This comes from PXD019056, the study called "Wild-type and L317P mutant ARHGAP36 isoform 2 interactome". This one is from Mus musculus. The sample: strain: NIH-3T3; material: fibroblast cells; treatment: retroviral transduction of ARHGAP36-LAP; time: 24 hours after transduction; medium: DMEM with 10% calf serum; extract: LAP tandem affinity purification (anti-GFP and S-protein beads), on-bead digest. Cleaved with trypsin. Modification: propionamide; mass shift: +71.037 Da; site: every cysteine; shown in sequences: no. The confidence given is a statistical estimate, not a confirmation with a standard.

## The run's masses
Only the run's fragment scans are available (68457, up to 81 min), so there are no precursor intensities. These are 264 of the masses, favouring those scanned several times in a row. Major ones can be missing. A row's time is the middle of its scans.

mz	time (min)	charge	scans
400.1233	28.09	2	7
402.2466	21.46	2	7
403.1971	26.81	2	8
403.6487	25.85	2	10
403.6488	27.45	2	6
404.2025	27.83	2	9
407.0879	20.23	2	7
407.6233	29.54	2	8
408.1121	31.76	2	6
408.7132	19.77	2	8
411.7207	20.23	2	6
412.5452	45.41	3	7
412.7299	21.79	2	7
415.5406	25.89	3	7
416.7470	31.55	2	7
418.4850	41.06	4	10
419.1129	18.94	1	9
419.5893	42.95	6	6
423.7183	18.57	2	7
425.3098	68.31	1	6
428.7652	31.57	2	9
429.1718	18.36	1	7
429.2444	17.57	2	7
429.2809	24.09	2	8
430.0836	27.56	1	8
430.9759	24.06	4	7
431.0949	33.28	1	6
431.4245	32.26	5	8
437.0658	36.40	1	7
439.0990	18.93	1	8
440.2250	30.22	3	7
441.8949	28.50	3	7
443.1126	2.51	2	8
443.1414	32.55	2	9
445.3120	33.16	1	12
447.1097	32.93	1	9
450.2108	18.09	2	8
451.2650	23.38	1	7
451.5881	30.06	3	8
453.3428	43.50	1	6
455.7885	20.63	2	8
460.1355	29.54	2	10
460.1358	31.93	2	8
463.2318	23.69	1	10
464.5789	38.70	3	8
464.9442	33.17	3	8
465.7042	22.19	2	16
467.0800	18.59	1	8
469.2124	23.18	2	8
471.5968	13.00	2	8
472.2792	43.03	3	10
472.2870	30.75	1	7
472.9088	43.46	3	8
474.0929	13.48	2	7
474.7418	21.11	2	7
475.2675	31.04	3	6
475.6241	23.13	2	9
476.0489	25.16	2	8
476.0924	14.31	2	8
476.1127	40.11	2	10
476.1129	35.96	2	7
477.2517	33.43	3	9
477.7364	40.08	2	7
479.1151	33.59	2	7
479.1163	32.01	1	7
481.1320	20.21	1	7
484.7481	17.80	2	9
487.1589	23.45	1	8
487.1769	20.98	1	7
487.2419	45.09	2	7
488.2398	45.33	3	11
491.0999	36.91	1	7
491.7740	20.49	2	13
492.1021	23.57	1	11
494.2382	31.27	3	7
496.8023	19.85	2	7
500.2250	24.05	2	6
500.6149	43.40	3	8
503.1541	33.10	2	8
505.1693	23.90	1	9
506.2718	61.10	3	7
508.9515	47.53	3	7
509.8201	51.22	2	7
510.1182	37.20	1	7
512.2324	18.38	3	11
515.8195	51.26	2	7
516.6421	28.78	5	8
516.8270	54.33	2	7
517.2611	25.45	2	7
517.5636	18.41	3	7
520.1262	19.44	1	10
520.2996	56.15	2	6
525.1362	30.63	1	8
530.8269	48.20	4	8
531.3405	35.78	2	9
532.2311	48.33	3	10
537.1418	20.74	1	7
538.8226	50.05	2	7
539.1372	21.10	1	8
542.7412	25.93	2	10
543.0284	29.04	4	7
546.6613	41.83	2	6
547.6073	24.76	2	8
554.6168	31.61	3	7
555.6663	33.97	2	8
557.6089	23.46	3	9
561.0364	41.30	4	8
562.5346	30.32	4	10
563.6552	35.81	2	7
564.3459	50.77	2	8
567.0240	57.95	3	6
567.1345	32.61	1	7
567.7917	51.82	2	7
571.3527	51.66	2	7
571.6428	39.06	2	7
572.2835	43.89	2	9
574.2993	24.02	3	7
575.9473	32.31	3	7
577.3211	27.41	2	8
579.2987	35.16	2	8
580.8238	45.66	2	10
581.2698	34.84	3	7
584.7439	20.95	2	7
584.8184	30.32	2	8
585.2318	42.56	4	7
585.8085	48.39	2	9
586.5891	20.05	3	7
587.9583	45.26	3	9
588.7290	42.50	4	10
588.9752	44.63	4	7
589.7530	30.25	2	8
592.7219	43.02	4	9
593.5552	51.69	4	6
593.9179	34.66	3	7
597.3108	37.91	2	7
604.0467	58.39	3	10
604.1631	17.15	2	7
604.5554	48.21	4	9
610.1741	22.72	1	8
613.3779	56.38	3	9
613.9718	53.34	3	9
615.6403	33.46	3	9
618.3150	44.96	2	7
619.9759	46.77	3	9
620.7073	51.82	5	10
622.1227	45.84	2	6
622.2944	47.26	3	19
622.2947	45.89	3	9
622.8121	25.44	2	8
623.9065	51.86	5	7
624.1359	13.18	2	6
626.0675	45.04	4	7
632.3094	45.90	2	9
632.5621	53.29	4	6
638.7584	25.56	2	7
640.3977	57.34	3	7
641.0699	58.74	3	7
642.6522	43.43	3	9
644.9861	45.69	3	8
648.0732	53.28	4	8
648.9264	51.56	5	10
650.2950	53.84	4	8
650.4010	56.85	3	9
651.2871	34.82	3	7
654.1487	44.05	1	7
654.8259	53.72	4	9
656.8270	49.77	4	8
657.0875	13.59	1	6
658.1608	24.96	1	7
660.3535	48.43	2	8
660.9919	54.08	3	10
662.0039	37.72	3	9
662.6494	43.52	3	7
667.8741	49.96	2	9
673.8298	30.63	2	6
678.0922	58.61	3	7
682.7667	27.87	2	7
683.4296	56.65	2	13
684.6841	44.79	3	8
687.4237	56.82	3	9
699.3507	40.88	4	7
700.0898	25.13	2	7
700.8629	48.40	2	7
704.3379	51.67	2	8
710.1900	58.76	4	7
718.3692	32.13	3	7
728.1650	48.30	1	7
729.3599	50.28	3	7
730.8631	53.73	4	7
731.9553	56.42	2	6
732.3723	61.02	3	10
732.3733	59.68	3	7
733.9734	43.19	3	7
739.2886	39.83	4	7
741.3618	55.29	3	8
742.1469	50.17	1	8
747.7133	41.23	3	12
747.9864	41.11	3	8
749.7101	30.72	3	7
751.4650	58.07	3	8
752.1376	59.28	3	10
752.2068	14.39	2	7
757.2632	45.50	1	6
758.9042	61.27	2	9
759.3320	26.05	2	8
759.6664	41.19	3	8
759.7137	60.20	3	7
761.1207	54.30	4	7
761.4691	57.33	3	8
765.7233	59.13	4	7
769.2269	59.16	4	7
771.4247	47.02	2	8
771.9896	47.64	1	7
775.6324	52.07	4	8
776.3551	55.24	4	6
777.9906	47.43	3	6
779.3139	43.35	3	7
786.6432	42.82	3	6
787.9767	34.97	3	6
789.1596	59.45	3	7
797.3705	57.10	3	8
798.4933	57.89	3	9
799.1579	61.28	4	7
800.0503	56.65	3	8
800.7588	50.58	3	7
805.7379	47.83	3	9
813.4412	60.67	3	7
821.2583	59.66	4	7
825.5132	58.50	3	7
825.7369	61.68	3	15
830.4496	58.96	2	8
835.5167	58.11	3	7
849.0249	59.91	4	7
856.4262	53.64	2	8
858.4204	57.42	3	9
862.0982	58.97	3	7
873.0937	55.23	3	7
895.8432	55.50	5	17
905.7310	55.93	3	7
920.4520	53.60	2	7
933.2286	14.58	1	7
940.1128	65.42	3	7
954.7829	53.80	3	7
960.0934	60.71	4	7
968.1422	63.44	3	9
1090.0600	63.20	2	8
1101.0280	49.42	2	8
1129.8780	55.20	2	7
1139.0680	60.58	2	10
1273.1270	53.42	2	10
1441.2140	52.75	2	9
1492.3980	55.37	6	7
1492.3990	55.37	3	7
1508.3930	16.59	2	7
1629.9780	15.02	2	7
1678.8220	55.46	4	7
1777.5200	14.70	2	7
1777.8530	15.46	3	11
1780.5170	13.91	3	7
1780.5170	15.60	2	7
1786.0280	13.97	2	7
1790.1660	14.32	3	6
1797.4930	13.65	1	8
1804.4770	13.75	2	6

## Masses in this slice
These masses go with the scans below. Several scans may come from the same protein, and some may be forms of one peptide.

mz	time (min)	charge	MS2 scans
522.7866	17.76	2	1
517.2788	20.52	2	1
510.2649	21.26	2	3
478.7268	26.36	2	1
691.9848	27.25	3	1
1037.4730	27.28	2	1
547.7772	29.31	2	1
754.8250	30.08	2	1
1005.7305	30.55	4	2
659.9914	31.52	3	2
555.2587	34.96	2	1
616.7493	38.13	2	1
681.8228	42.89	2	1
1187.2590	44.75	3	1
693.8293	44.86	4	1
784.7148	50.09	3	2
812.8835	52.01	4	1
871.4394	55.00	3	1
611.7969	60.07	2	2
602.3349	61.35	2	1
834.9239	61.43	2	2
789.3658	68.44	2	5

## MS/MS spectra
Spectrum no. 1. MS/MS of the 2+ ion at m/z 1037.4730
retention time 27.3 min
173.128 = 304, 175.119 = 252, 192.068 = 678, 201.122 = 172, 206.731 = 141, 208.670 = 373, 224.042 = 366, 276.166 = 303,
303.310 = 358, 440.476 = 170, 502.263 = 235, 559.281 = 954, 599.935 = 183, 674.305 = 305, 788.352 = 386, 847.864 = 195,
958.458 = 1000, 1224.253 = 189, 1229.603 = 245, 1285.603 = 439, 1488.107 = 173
Matches:
- TVGSGSGDQGGNVGLNDGPETR	90%
Peak annotations:
173.128  a2
175.119  y1
201.122  b2
276.166  y2
502.263  y4
559.281  y5
674.305  y6
788.352  y7
958.458  y9
1285.603  y13

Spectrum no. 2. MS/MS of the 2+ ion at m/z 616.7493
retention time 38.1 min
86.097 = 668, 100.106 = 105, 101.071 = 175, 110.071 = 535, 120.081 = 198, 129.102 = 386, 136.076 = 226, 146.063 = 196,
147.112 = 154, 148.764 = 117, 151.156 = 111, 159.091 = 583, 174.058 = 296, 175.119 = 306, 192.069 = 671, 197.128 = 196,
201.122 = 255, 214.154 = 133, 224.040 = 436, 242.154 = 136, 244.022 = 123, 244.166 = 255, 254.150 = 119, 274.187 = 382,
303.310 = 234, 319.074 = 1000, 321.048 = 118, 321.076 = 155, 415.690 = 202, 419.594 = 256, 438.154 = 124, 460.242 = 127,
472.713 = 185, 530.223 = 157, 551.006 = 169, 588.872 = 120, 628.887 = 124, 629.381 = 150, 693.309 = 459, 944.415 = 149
Matches:
- [Acetyl]-MDGGHGGMWSR	99%
Peak annotations:
110.071  H immonium
146.063  a1
159.091  W immonium
174.058  b1
175.119  y1
415.690  y7²⁺
472.713  y9²⁺
530.223  y10²⁺
693.309  y6
944.415  y9

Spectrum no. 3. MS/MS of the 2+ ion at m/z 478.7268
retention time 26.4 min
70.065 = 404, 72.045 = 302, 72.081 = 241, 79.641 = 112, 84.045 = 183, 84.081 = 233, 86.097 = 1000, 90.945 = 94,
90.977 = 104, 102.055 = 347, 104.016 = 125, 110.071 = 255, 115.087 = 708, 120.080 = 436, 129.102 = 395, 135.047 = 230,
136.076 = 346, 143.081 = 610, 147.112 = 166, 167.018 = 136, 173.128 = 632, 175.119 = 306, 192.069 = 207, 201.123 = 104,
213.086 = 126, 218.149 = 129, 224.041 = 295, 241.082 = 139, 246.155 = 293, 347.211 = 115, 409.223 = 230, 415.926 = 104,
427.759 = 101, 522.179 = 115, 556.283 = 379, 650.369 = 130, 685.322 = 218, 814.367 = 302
Matches:
- AAEEFYAR	99%
Peak annotations:
84.045  E-H2O immonium
102.055  E immonium
115.087  a2
120.080  F immonium
136.076  Y immonium
143.081  b2
175.119  y1
246.155  y2
409.223  y3
556.283  y4
685.322  y5
814.367  y6

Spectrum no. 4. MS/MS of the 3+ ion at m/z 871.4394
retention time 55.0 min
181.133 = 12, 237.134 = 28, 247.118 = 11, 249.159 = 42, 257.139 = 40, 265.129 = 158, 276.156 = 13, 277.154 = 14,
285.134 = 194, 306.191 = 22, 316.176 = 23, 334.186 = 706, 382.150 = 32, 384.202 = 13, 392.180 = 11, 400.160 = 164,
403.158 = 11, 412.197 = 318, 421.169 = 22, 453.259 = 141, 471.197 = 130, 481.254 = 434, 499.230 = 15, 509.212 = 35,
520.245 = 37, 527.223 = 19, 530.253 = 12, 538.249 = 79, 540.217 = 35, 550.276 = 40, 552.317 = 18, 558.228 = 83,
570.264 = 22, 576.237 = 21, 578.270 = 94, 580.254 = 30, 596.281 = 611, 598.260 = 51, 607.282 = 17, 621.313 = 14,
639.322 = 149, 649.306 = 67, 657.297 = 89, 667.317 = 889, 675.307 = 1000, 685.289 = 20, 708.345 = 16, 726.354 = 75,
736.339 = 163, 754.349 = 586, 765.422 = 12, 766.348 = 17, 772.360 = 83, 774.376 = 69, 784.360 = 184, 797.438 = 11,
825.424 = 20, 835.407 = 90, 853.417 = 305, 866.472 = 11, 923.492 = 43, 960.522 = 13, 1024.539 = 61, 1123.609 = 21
Matches:
- LYDEGDPSEKLELVTGTNVYITR	90%
Peak annotations:
249.159  a2
277.154  b2
392.180  b3
552.317  y4
765.422  y6
866.472  y7
923.492  y8
960.522  y17²⁺
1024.539  y9
1123.609  y10

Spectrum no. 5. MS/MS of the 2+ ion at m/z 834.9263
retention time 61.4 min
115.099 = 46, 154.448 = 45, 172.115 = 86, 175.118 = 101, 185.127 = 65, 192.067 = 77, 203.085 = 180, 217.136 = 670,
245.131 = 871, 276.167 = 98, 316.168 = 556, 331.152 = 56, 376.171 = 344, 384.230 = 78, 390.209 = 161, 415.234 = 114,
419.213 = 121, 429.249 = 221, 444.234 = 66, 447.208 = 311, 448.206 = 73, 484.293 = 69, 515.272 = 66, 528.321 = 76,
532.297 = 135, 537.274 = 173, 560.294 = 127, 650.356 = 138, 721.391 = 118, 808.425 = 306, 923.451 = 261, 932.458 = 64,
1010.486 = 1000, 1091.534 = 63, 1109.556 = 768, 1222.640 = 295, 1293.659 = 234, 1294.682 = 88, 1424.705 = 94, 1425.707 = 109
Matches:
- MLMALVSDSALFNTR	99%
Peak annotations:
175.118  y1
185.127  int. AL
203.085  int. MA
217.136  a2
245.131  b2
276.167  y2
316.168  int. LMA
376.171  b3
390.209  y3
415.234  int. MALV
419.213  a4
429.249  int. LMAL
447.208  b4
532.297  a5
537.274  y4
560.294  b5
650.356  y5
721.391  y6
808.425  y7
923.451  y8
1010.486  y9
1091.534  y10-H2O
1109.556  y10
1222.640  y11
1293.659  y12
1424.705  y13
1425.707  y13 13C

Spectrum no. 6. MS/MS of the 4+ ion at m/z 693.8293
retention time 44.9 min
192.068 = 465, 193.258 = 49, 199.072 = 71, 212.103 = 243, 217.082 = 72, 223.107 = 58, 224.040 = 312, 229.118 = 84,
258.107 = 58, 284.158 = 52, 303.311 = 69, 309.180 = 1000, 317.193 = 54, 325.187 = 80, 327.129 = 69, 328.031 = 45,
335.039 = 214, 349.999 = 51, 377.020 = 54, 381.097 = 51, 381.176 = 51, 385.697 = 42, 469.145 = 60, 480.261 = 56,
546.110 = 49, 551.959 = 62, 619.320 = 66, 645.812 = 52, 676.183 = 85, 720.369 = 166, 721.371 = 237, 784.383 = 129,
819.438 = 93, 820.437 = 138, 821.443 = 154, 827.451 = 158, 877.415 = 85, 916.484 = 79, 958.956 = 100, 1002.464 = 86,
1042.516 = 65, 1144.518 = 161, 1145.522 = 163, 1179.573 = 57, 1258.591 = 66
Matches:
- ESLDPNISYGEPYQHNTPLHYAAR	90%
Peak annotations:
199.072  b2-H2O
217.082  b2
317.193  y3
480.261  y4
645.812  y11-NH3²⁺
784.383  y13²⁺
827.451  y7
877.415  y15²⁺
958.956  y16²⁺
1002.464  y17²⁺

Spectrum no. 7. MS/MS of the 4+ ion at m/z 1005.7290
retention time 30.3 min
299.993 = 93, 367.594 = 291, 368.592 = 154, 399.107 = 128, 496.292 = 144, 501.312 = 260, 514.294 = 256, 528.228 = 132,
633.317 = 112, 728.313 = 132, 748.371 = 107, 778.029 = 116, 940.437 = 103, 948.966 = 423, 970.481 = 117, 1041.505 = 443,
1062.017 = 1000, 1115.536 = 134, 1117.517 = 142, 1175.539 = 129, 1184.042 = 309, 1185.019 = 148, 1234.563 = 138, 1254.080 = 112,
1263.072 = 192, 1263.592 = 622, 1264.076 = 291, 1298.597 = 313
Matches:
- VNTKAPETEAPASQAGTDEPEPEGTAVQVQENQDTRPK	90%
Peak annotations:
496.292  b5-H2O
501.312  y4
514.294  b5
528.228  int. PETEA
748.371  b15²⁺
940.437  b19-H2O²⁺
948.966  y17²⁺
970.481  b9
1041.505  b10
1062.017  y19²⁺
1115.536  y9
1117.517  y20-H2O²⁺
1175.539  b23²⁺
1184.042  y21²⁺
1234.563  y22²⁺
1254.080  y23-H2O²⁺
1263.072  y23²⁺
1298.597  y24²⁺

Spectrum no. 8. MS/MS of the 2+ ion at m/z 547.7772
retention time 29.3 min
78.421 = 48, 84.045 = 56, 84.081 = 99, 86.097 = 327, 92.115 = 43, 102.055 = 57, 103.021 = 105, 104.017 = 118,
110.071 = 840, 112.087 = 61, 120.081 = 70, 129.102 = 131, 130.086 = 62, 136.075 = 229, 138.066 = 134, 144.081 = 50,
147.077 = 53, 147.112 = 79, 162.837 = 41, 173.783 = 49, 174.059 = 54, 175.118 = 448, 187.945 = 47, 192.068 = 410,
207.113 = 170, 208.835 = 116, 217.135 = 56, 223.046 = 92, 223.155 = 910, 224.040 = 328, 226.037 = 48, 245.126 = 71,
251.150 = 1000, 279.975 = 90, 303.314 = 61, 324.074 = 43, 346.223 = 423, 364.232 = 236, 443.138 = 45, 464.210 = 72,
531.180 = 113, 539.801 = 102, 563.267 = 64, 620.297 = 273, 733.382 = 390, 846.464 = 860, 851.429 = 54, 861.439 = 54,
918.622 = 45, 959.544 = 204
Matches: not identified

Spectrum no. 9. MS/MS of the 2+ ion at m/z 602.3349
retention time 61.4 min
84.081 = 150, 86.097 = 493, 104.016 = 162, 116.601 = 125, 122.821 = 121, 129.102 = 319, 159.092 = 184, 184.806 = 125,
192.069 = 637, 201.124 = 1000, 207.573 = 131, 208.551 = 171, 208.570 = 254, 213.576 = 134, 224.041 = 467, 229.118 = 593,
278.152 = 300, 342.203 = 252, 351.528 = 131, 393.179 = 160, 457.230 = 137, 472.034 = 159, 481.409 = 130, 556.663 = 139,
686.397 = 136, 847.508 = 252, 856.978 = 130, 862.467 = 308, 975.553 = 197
Matches:
- DLLDIIKDMK	99%
Peak annotations:
84.081  K-NH3 immonium
86.097  L/I immonium
129.102  y1-H2O
201.124  a2
229.118  b2
278.152  y2
342.203  b3
393.179  y3
457.230  b4
862.467  y7
975.553  y8

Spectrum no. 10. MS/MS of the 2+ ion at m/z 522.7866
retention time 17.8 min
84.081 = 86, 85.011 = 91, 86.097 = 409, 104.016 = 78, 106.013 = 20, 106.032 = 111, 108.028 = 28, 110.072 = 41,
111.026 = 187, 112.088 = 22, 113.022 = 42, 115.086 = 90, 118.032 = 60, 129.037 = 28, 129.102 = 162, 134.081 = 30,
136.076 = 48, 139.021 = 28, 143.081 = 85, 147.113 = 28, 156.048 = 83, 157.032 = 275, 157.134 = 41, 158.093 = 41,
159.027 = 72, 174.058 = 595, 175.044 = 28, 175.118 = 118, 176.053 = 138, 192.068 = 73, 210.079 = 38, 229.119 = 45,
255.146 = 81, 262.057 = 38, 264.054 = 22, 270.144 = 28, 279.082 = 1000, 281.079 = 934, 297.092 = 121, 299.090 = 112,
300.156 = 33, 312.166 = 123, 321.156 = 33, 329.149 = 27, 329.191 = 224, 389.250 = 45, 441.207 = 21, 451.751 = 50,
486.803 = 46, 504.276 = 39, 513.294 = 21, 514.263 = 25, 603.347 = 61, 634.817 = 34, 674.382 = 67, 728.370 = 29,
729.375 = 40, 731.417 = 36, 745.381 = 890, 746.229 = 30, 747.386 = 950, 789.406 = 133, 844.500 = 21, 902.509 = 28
Matches:
- AAIDAVDNKK	90%
Peak annotations:
84.081  K-NH3 immonium
86.097  L/I immonium
115.086  a2
129.102  y1-H2O
143.081  b2
147.113  y1
389.250  y3
451.751  y8²⁺
504.276  y4
603.347  y5
674.382  y6
789.406  y7

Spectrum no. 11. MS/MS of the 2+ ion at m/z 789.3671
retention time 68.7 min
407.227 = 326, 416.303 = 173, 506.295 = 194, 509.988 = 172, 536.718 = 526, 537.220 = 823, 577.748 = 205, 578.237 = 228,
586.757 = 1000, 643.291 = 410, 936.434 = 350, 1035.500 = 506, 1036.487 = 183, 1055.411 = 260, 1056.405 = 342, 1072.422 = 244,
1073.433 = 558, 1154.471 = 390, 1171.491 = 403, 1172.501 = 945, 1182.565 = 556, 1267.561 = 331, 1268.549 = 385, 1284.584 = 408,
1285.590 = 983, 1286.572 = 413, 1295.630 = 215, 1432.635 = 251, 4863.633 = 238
Matches:
- HRLSGNCNMVTFQ	60%
Peak annotations:
1154.471  y10-NH3
1171.491  y10
1267.561  b11-NH3
1284.584  b11

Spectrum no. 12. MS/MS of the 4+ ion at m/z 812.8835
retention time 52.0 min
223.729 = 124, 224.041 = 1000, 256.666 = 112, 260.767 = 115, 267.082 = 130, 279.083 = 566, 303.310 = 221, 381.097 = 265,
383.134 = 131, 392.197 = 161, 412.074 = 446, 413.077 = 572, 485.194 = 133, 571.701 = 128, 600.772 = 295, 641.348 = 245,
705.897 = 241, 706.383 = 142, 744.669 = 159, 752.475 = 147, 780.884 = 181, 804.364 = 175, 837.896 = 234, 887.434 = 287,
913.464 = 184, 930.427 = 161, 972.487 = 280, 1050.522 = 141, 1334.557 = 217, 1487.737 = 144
Matches:
- CPTDELSLSNCAVVNEKDFQSGQHVMVR	90%
Peak annotations:
641.348  y5
780.884  y13²⁺
837.896  y14²⁺
887.434  y15²⁺
913.464  y8
930.427  b8
972.487  y17²⁺
1050.522  y18-H2O²⁺

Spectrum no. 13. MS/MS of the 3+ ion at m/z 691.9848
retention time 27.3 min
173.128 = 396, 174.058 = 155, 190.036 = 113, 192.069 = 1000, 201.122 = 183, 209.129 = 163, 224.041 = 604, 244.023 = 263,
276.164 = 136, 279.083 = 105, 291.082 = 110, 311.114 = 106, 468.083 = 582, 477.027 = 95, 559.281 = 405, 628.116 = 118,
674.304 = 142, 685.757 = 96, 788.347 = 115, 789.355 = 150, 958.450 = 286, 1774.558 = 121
The same neutral mass as scan 1, in a different charge state and at about the same time. Shared peaks include scan 1's b2, y2, y5, y6, y7 and y9.
Matches:
- TVGSGSGDQGGNVGLNDGPETR	90%
Peak annotations:
173.128  a2
201.122  b2
276.164  y2
559.281  y5
674.304  y6
788.347  y7
958.450  y9

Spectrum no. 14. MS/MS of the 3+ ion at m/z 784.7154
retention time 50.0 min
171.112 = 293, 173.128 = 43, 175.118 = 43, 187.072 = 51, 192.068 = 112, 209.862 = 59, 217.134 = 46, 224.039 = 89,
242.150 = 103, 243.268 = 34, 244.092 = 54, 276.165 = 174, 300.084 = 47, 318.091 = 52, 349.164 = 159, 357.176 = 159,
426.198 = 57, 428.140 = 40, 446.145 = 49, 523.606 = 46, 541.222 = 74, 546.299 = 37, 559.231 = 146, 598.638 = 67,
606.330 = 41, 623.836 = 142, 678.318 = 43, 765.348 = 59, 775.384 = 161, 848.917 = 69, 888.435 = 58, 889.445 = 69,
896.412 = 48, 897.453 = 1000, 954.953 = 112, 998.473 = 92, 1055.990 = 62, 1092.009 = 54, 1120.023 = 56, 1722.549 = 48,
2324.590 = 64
Matches:
- LGADSDPFSTDTLSSRPLSETR	99%
Peak annotations:
171.112  b2
175.118  y1
187.072  int. AD
242.150  b3
244.092  int. GAD
276.165  y2
318.091  int. DSD
357.176  b4
426.198  b5-H2O
541.222  b6-H2O
559.231  b6
623.836  y11²⁺
775.384  y14²⁺
848.917  y15²⁺
888.435  y16-H2O²⁺
897.453  y16²⁺
954.953  y17²⁺
998.473  y18²⁺
1055.990  y19²⁺
1120.023  y21²⁺

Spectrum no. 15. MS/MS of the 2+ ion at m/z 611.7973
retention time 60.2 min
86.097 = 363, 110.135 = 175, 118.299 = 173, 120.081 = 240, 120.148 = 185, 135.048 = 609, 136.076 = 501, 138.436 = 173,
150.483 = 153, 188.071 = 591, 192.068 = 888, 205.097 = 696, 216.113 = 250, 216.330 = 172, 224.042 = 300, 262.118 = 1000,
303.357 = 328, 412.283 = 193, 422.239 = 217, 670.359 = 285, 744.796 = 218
Matches: unidentified

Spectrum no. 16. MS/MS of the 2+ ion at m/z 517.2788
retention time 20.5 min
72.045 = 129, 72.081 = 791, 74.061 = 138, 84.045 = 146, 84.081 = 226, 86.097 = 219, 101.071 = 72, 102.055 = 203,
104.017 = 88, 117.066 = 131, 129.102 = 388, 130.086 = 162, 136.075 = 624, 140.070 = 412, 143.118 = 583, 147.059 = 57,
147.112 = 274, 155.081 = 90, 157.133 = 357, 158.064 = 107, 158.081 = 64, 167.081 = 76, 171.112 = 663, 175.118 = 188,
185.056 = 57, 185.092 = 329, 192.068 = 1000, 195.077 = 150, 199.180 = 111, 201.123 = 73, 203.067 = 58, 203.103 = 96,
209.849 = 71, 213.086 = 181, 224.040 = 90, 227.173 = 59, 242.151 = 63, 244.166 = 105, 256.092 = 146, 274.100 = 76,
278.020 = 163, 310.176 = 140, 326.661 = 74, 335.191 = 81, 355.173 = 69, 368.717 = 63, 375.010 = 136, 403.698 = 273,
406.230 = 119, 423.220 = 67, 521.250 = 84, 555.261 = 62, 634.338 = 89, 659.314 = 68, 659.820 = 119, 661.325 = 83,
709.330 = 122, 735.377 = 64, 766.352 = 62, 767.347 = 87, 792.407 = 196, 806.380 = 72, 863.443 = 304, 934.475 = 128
Matches:
- VAAGTLDASTK	99%
Peak annotations:
72.081  V immonium
74.061  T immonium
84.081  K-NH3 immonium
86.097  L/I immonium
129.102  y1-H2O
130.086  y1-NH3
143.118  a2
147.112  y1
171.112  b2
242.151  b3
256.092  int. DAS-H2O
274.100  int. DAS
335.191  y3
406.230  y4
423.220  y9-H2O²⁺
521.250  y5
634.338  y6
735.377  y7
792.407  y8
863.443  y9
934.475  y10

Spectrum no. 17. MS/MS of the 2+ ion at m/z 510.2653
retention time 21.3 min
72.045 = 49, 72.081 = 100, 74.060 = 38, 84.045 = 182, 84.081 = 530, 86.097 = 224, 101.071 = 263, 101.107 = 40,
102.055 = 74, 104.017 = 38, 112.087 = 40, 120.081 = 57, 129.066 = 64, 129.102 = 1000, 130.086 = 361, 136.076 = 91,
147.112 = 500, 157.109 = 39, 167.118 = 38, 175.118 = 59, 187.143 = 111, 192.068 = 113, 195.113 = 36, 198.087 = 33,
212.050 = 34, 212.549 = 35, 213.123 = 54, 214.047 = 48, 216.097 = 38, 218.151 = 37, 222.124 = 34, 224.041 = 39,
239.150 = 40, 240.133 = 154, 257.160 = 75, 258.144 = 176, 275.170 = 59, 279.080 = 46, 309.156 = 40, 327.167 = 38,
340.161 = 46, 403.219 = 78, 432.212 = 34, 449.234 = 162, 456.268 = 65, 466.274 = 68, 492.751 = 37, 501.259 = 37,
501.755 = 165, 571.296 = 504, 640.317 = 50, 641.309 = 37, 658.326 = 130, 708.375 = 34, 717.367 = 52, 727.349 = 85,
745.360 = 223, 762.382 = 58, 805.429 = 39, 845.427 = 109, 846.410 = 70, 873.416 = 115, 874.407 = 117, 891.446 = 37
Matches:
- RLWDSSQK	99%
Peak annotations:
84.045  Q-NH3 immonium
84.081  K-NH3 immonium
86.097  L/I immonium
101.071  Q immonium
101.107  K immonium
112.087  R-NH3 immonium
129.102  y1-H2O
130.086  y1-NH3
147.112  y1
198.087  int. SQ-H2O
216.097  int. SQ
257.160  y2-H2O
258.144  y2-NH3
275.170  y2
432.212  y7²⁺
449.234  y4
456.268  b3
501.259  prec-H2O²⁺
501.755  prec-NH3²⁺
571.296  b4
640.317  b5-H2O
641.309  b5-NH3
658.326  b5
717.367  a6
727.349  b6-H2O
745.360  b6
845.427  a7
873.416  b7

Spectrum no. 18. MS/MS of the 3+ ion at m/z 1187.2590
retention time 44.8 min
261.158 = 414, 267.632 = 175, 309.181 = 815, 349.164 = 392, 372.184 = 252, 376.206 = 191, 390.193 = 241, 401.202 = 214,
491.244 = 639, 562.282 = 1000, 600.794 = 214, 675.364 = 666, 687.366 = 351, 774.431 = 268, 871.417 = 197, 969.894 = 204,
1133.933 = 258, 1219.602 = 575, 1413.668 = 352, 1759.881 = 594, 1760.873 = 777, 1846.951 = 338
Matches:
- ATEVSKAPEASEAAATQASPTTQLSETQVLATENK	90%
Peak annotations:
261.158  y2
372.184  y3-H2O
390.193  y3
401.202  b4
491.244  y4
562.282  y5
600.794  b12²⁺
675.364  y6
687.366  b7
774.431  y7
1219.602  y11
1413.668  b15
1759.881  y16
1760.873  y16 13C
1846.951  y17

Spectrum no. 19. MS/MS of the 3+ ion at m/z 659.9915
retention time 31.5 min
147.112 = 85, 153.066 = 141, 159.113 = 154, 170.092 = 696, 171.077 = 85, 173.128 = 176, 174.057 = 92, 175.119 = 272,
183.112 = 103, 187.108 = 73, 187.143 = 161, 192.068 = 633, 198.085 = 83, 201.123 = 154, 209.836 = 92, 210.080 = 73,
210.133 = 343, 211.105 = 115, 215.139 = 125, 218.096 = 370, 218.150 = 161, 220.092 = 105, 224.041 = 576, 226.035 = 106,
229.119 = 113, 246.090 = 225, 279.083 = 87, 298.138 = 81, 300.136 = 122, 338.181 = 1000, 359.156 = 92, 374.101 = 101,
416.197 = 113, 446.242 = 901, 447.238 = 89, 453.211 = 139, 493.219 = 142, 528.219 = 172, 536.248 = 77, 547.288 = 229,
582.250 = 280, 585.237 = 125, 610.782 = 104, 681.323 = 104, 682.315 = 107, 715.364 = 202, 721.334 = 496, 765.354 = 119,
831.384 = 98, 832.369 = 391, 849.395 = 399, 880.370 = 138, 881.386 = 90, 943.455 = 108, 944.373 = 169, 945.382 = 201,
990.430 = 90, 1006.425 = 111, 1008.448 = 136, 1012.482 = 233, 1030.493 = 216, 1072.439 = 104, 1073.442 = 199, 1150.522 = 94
Matches:
- VKTEQELDSVQCTPMAK	99%
Peak annotations:
147.112  y1
201.123  y2-NH3
218.150  y2
300.136  int. PMA
359.156  int. TEQ
416.197  y7-H2O²⁺
446.242  y4
547.288  y5
715.364  b6
721.334  y6
831.384  y7-H2O
832.369  y7-NH3
849.395  y7
1012.482  b9-H2O
1030.493  b9
1150.522  y10

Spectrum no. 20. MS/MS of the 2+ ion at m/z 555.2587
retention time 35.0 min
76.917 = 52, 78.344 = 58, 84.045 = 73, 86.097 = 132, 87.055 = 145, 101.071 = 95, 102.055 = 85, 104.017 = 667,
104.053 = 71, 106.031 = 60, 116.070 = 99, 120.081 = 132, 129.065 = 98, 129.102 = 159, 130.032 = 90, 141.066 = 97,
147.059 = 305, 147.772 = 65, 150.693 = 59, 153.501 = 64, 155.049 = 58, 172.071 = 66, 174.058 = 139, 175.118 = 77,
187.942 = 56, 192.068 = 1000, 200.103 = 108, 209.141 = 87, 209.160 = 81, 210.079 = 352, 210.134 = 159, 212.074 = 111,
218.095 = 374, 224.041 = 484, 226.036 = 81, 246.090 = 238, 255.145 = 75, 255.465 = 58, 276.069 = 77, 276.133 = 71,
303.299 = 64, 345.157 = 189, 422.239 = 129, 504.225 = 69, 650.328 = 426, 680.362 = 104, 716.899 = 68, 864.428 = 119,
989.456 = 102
Matches:
- CAVDPMFQK	90%
Peak annotations:
84.045  Q-NH3 immonium
101.071  Q immonium
104.053  M immonium
120.081  F immonium
129.102  y1-H2O
147.059  a1
218.095  a2
246.090  b2
345.157  b3
422.239  y3
504.225  int. PMFQ
650.328  y5
864.428  y7

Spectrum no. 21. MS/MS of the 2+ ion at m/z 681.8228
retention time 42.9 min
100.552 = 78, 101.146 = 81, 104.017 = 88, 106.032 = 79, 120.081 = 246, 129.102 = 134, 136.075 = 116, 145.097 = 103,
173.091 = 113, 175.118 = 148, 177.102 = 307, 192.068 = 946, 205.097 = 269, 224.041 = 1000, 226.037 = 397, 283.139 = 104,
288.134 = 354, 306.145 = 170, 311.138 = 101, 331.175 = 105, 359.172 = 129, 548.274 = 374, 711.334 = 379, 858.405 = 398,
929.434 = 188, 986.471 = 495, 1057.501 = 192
Matches:
- GFTAGAFYGTAGSR	99%
Peak annotations:
120.081  F immonium
136.075  Y immonium
145.097  int. TA-CO
173.091  int. TA
175.118  y1
177.102  a2
205.097  b2
288.134  b3-H2O
306.145  b3
311.138  int. FY
359.172  b4-H2O
548.274  y6
711.334  y7
858.405  y8
929.434  y9
986.471  y10
1057.501  y11

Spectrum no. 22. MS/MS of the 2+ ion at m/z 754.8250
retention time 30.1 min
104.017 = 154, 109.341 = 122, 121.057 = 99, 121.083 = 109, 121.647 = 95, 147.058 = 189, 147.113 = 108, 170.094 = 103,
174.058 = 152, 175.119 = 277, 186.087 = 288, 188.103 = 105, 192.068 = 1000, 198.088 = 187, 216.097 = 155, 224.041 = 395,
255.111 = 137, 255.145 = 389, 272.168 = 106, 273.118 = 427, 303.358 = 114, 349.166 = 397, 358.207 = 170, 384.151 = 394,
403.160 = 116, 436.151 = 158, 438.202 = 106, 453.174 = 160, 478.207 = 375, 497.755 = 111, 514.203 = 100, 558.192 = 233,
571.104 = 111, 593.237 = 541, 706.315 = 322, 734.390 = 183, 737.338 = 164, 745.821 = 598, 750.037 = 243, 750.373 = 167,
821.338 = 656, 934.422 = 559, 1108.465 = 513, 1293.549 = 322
Matches:
- QSGQCLDIDECR	99%
Peak annotations:
175.119  y1
186.087  int. GQ
188.103  a2
198.088  b2-H2O
216.097  b2
255.111  b3-H2O
273.118  b3
349.166  y2
384.151  b4-NH3
403.160  int. CLD
478.207  y3
558.192  b5-NH3
593.237  y4
706.315  y5
745.821  prec-H2O²⁺
821.338  y6
934.422  y7
1108.465  y8
1293.549  y10

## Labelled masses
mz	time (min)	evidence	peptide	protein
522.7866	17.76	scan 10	AAIDAVDNKK	Ankib1
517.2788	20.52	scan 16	VAAGTLDASTK	Ncaph
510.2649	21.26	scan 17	RLWDSSQK	Nacc1
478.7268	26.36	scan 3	AAEEFYAR	Zwilch
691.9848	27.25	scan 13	TVGSGSGDQGGNVGLNDGPETR	Nom1
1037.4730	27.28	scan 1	TVGSGSGDQGGNVGLNDGPETR	Nom1
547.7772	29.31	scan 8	unknown	-
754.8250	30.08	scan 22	QSGQCLDIDECR	Fbln5
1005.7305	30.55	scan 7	VNTKAPETEAPASQAGTDEPEPEGTAVQVQENQDTRPK	Maged2
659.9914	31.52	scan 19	VKTEQELDSVQCTPMAK	Nacc1
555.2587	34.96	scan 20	CAVDPMFQK	Ncaph
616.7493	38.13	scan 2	[Acetyl]-MDGGHGGMWSR	Zwilch
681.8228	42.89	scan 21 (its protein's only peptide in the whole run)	GFTAGAFYGTAGSR	Tspan9 (rests on one peptide)
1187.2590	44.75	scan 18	ATEVSKAPEASEAAATQASPTTQLSETQVLATENK	Maged2
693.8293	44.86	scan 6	ESLDPNISYGEPYQHNTPLHYAAR	Ankib1
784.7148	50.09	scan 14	LGADSDPFSTDTLSSRPLSETR	Ankib1
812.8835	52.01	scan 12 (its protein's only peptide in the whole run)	CPTDELSLSNCAVVNEKDFQSGQHVMVR	Nsf (rests on one peptide)
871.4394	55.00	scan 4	LYDEGDPSEKLELVTGTNVYITR	Nacc1
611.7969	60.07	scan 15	unknown	-
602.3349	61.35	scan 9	DLLDIIKDMK	Mrps31
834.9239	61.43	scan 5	MLMALVSDSALFNTR	Pla2g4a
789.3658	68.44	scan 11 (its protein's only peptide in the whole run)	HRLSGNCNMVTFQ (uncertain)	Cenpp, if the peptide is right (rests on one peptide)

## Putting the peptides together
- Scans 2 and 3: 2 peptides of Protein zwilch (Zwilch, G3X9Z0). These scans cover residues 1-11 and 15-22 of its 596 residues.
- Scans 4, 17 and 19: 3 peptides of Nucleus accumbens-associated protein 1 (Nacc1, Q7TSZ8). These scans cover residues 166-190 and 345-367 of its 514 residues.
- Scans 6, 10 and 14: 3 peptides of Ankyrin repeat and IBR domain-containing protein 1 (Ankib1, Q6ZPS6). These scans cover residues 32-55, 137-146 and 920-941 of its 1085 residues.
- Scans 7 and 18: 2 peptides of Melanoma-associated antigen D1 (Maged2, Q9ER67). These scans cover residues 66-100 and 134-171 of its 616 residues.
- Scans 16 and 20: 2 peptides of Condensin complex subunit 2 (Ncaph, Q8C156). These scans cover residues 148-158 and 233-241 of its 731 residues.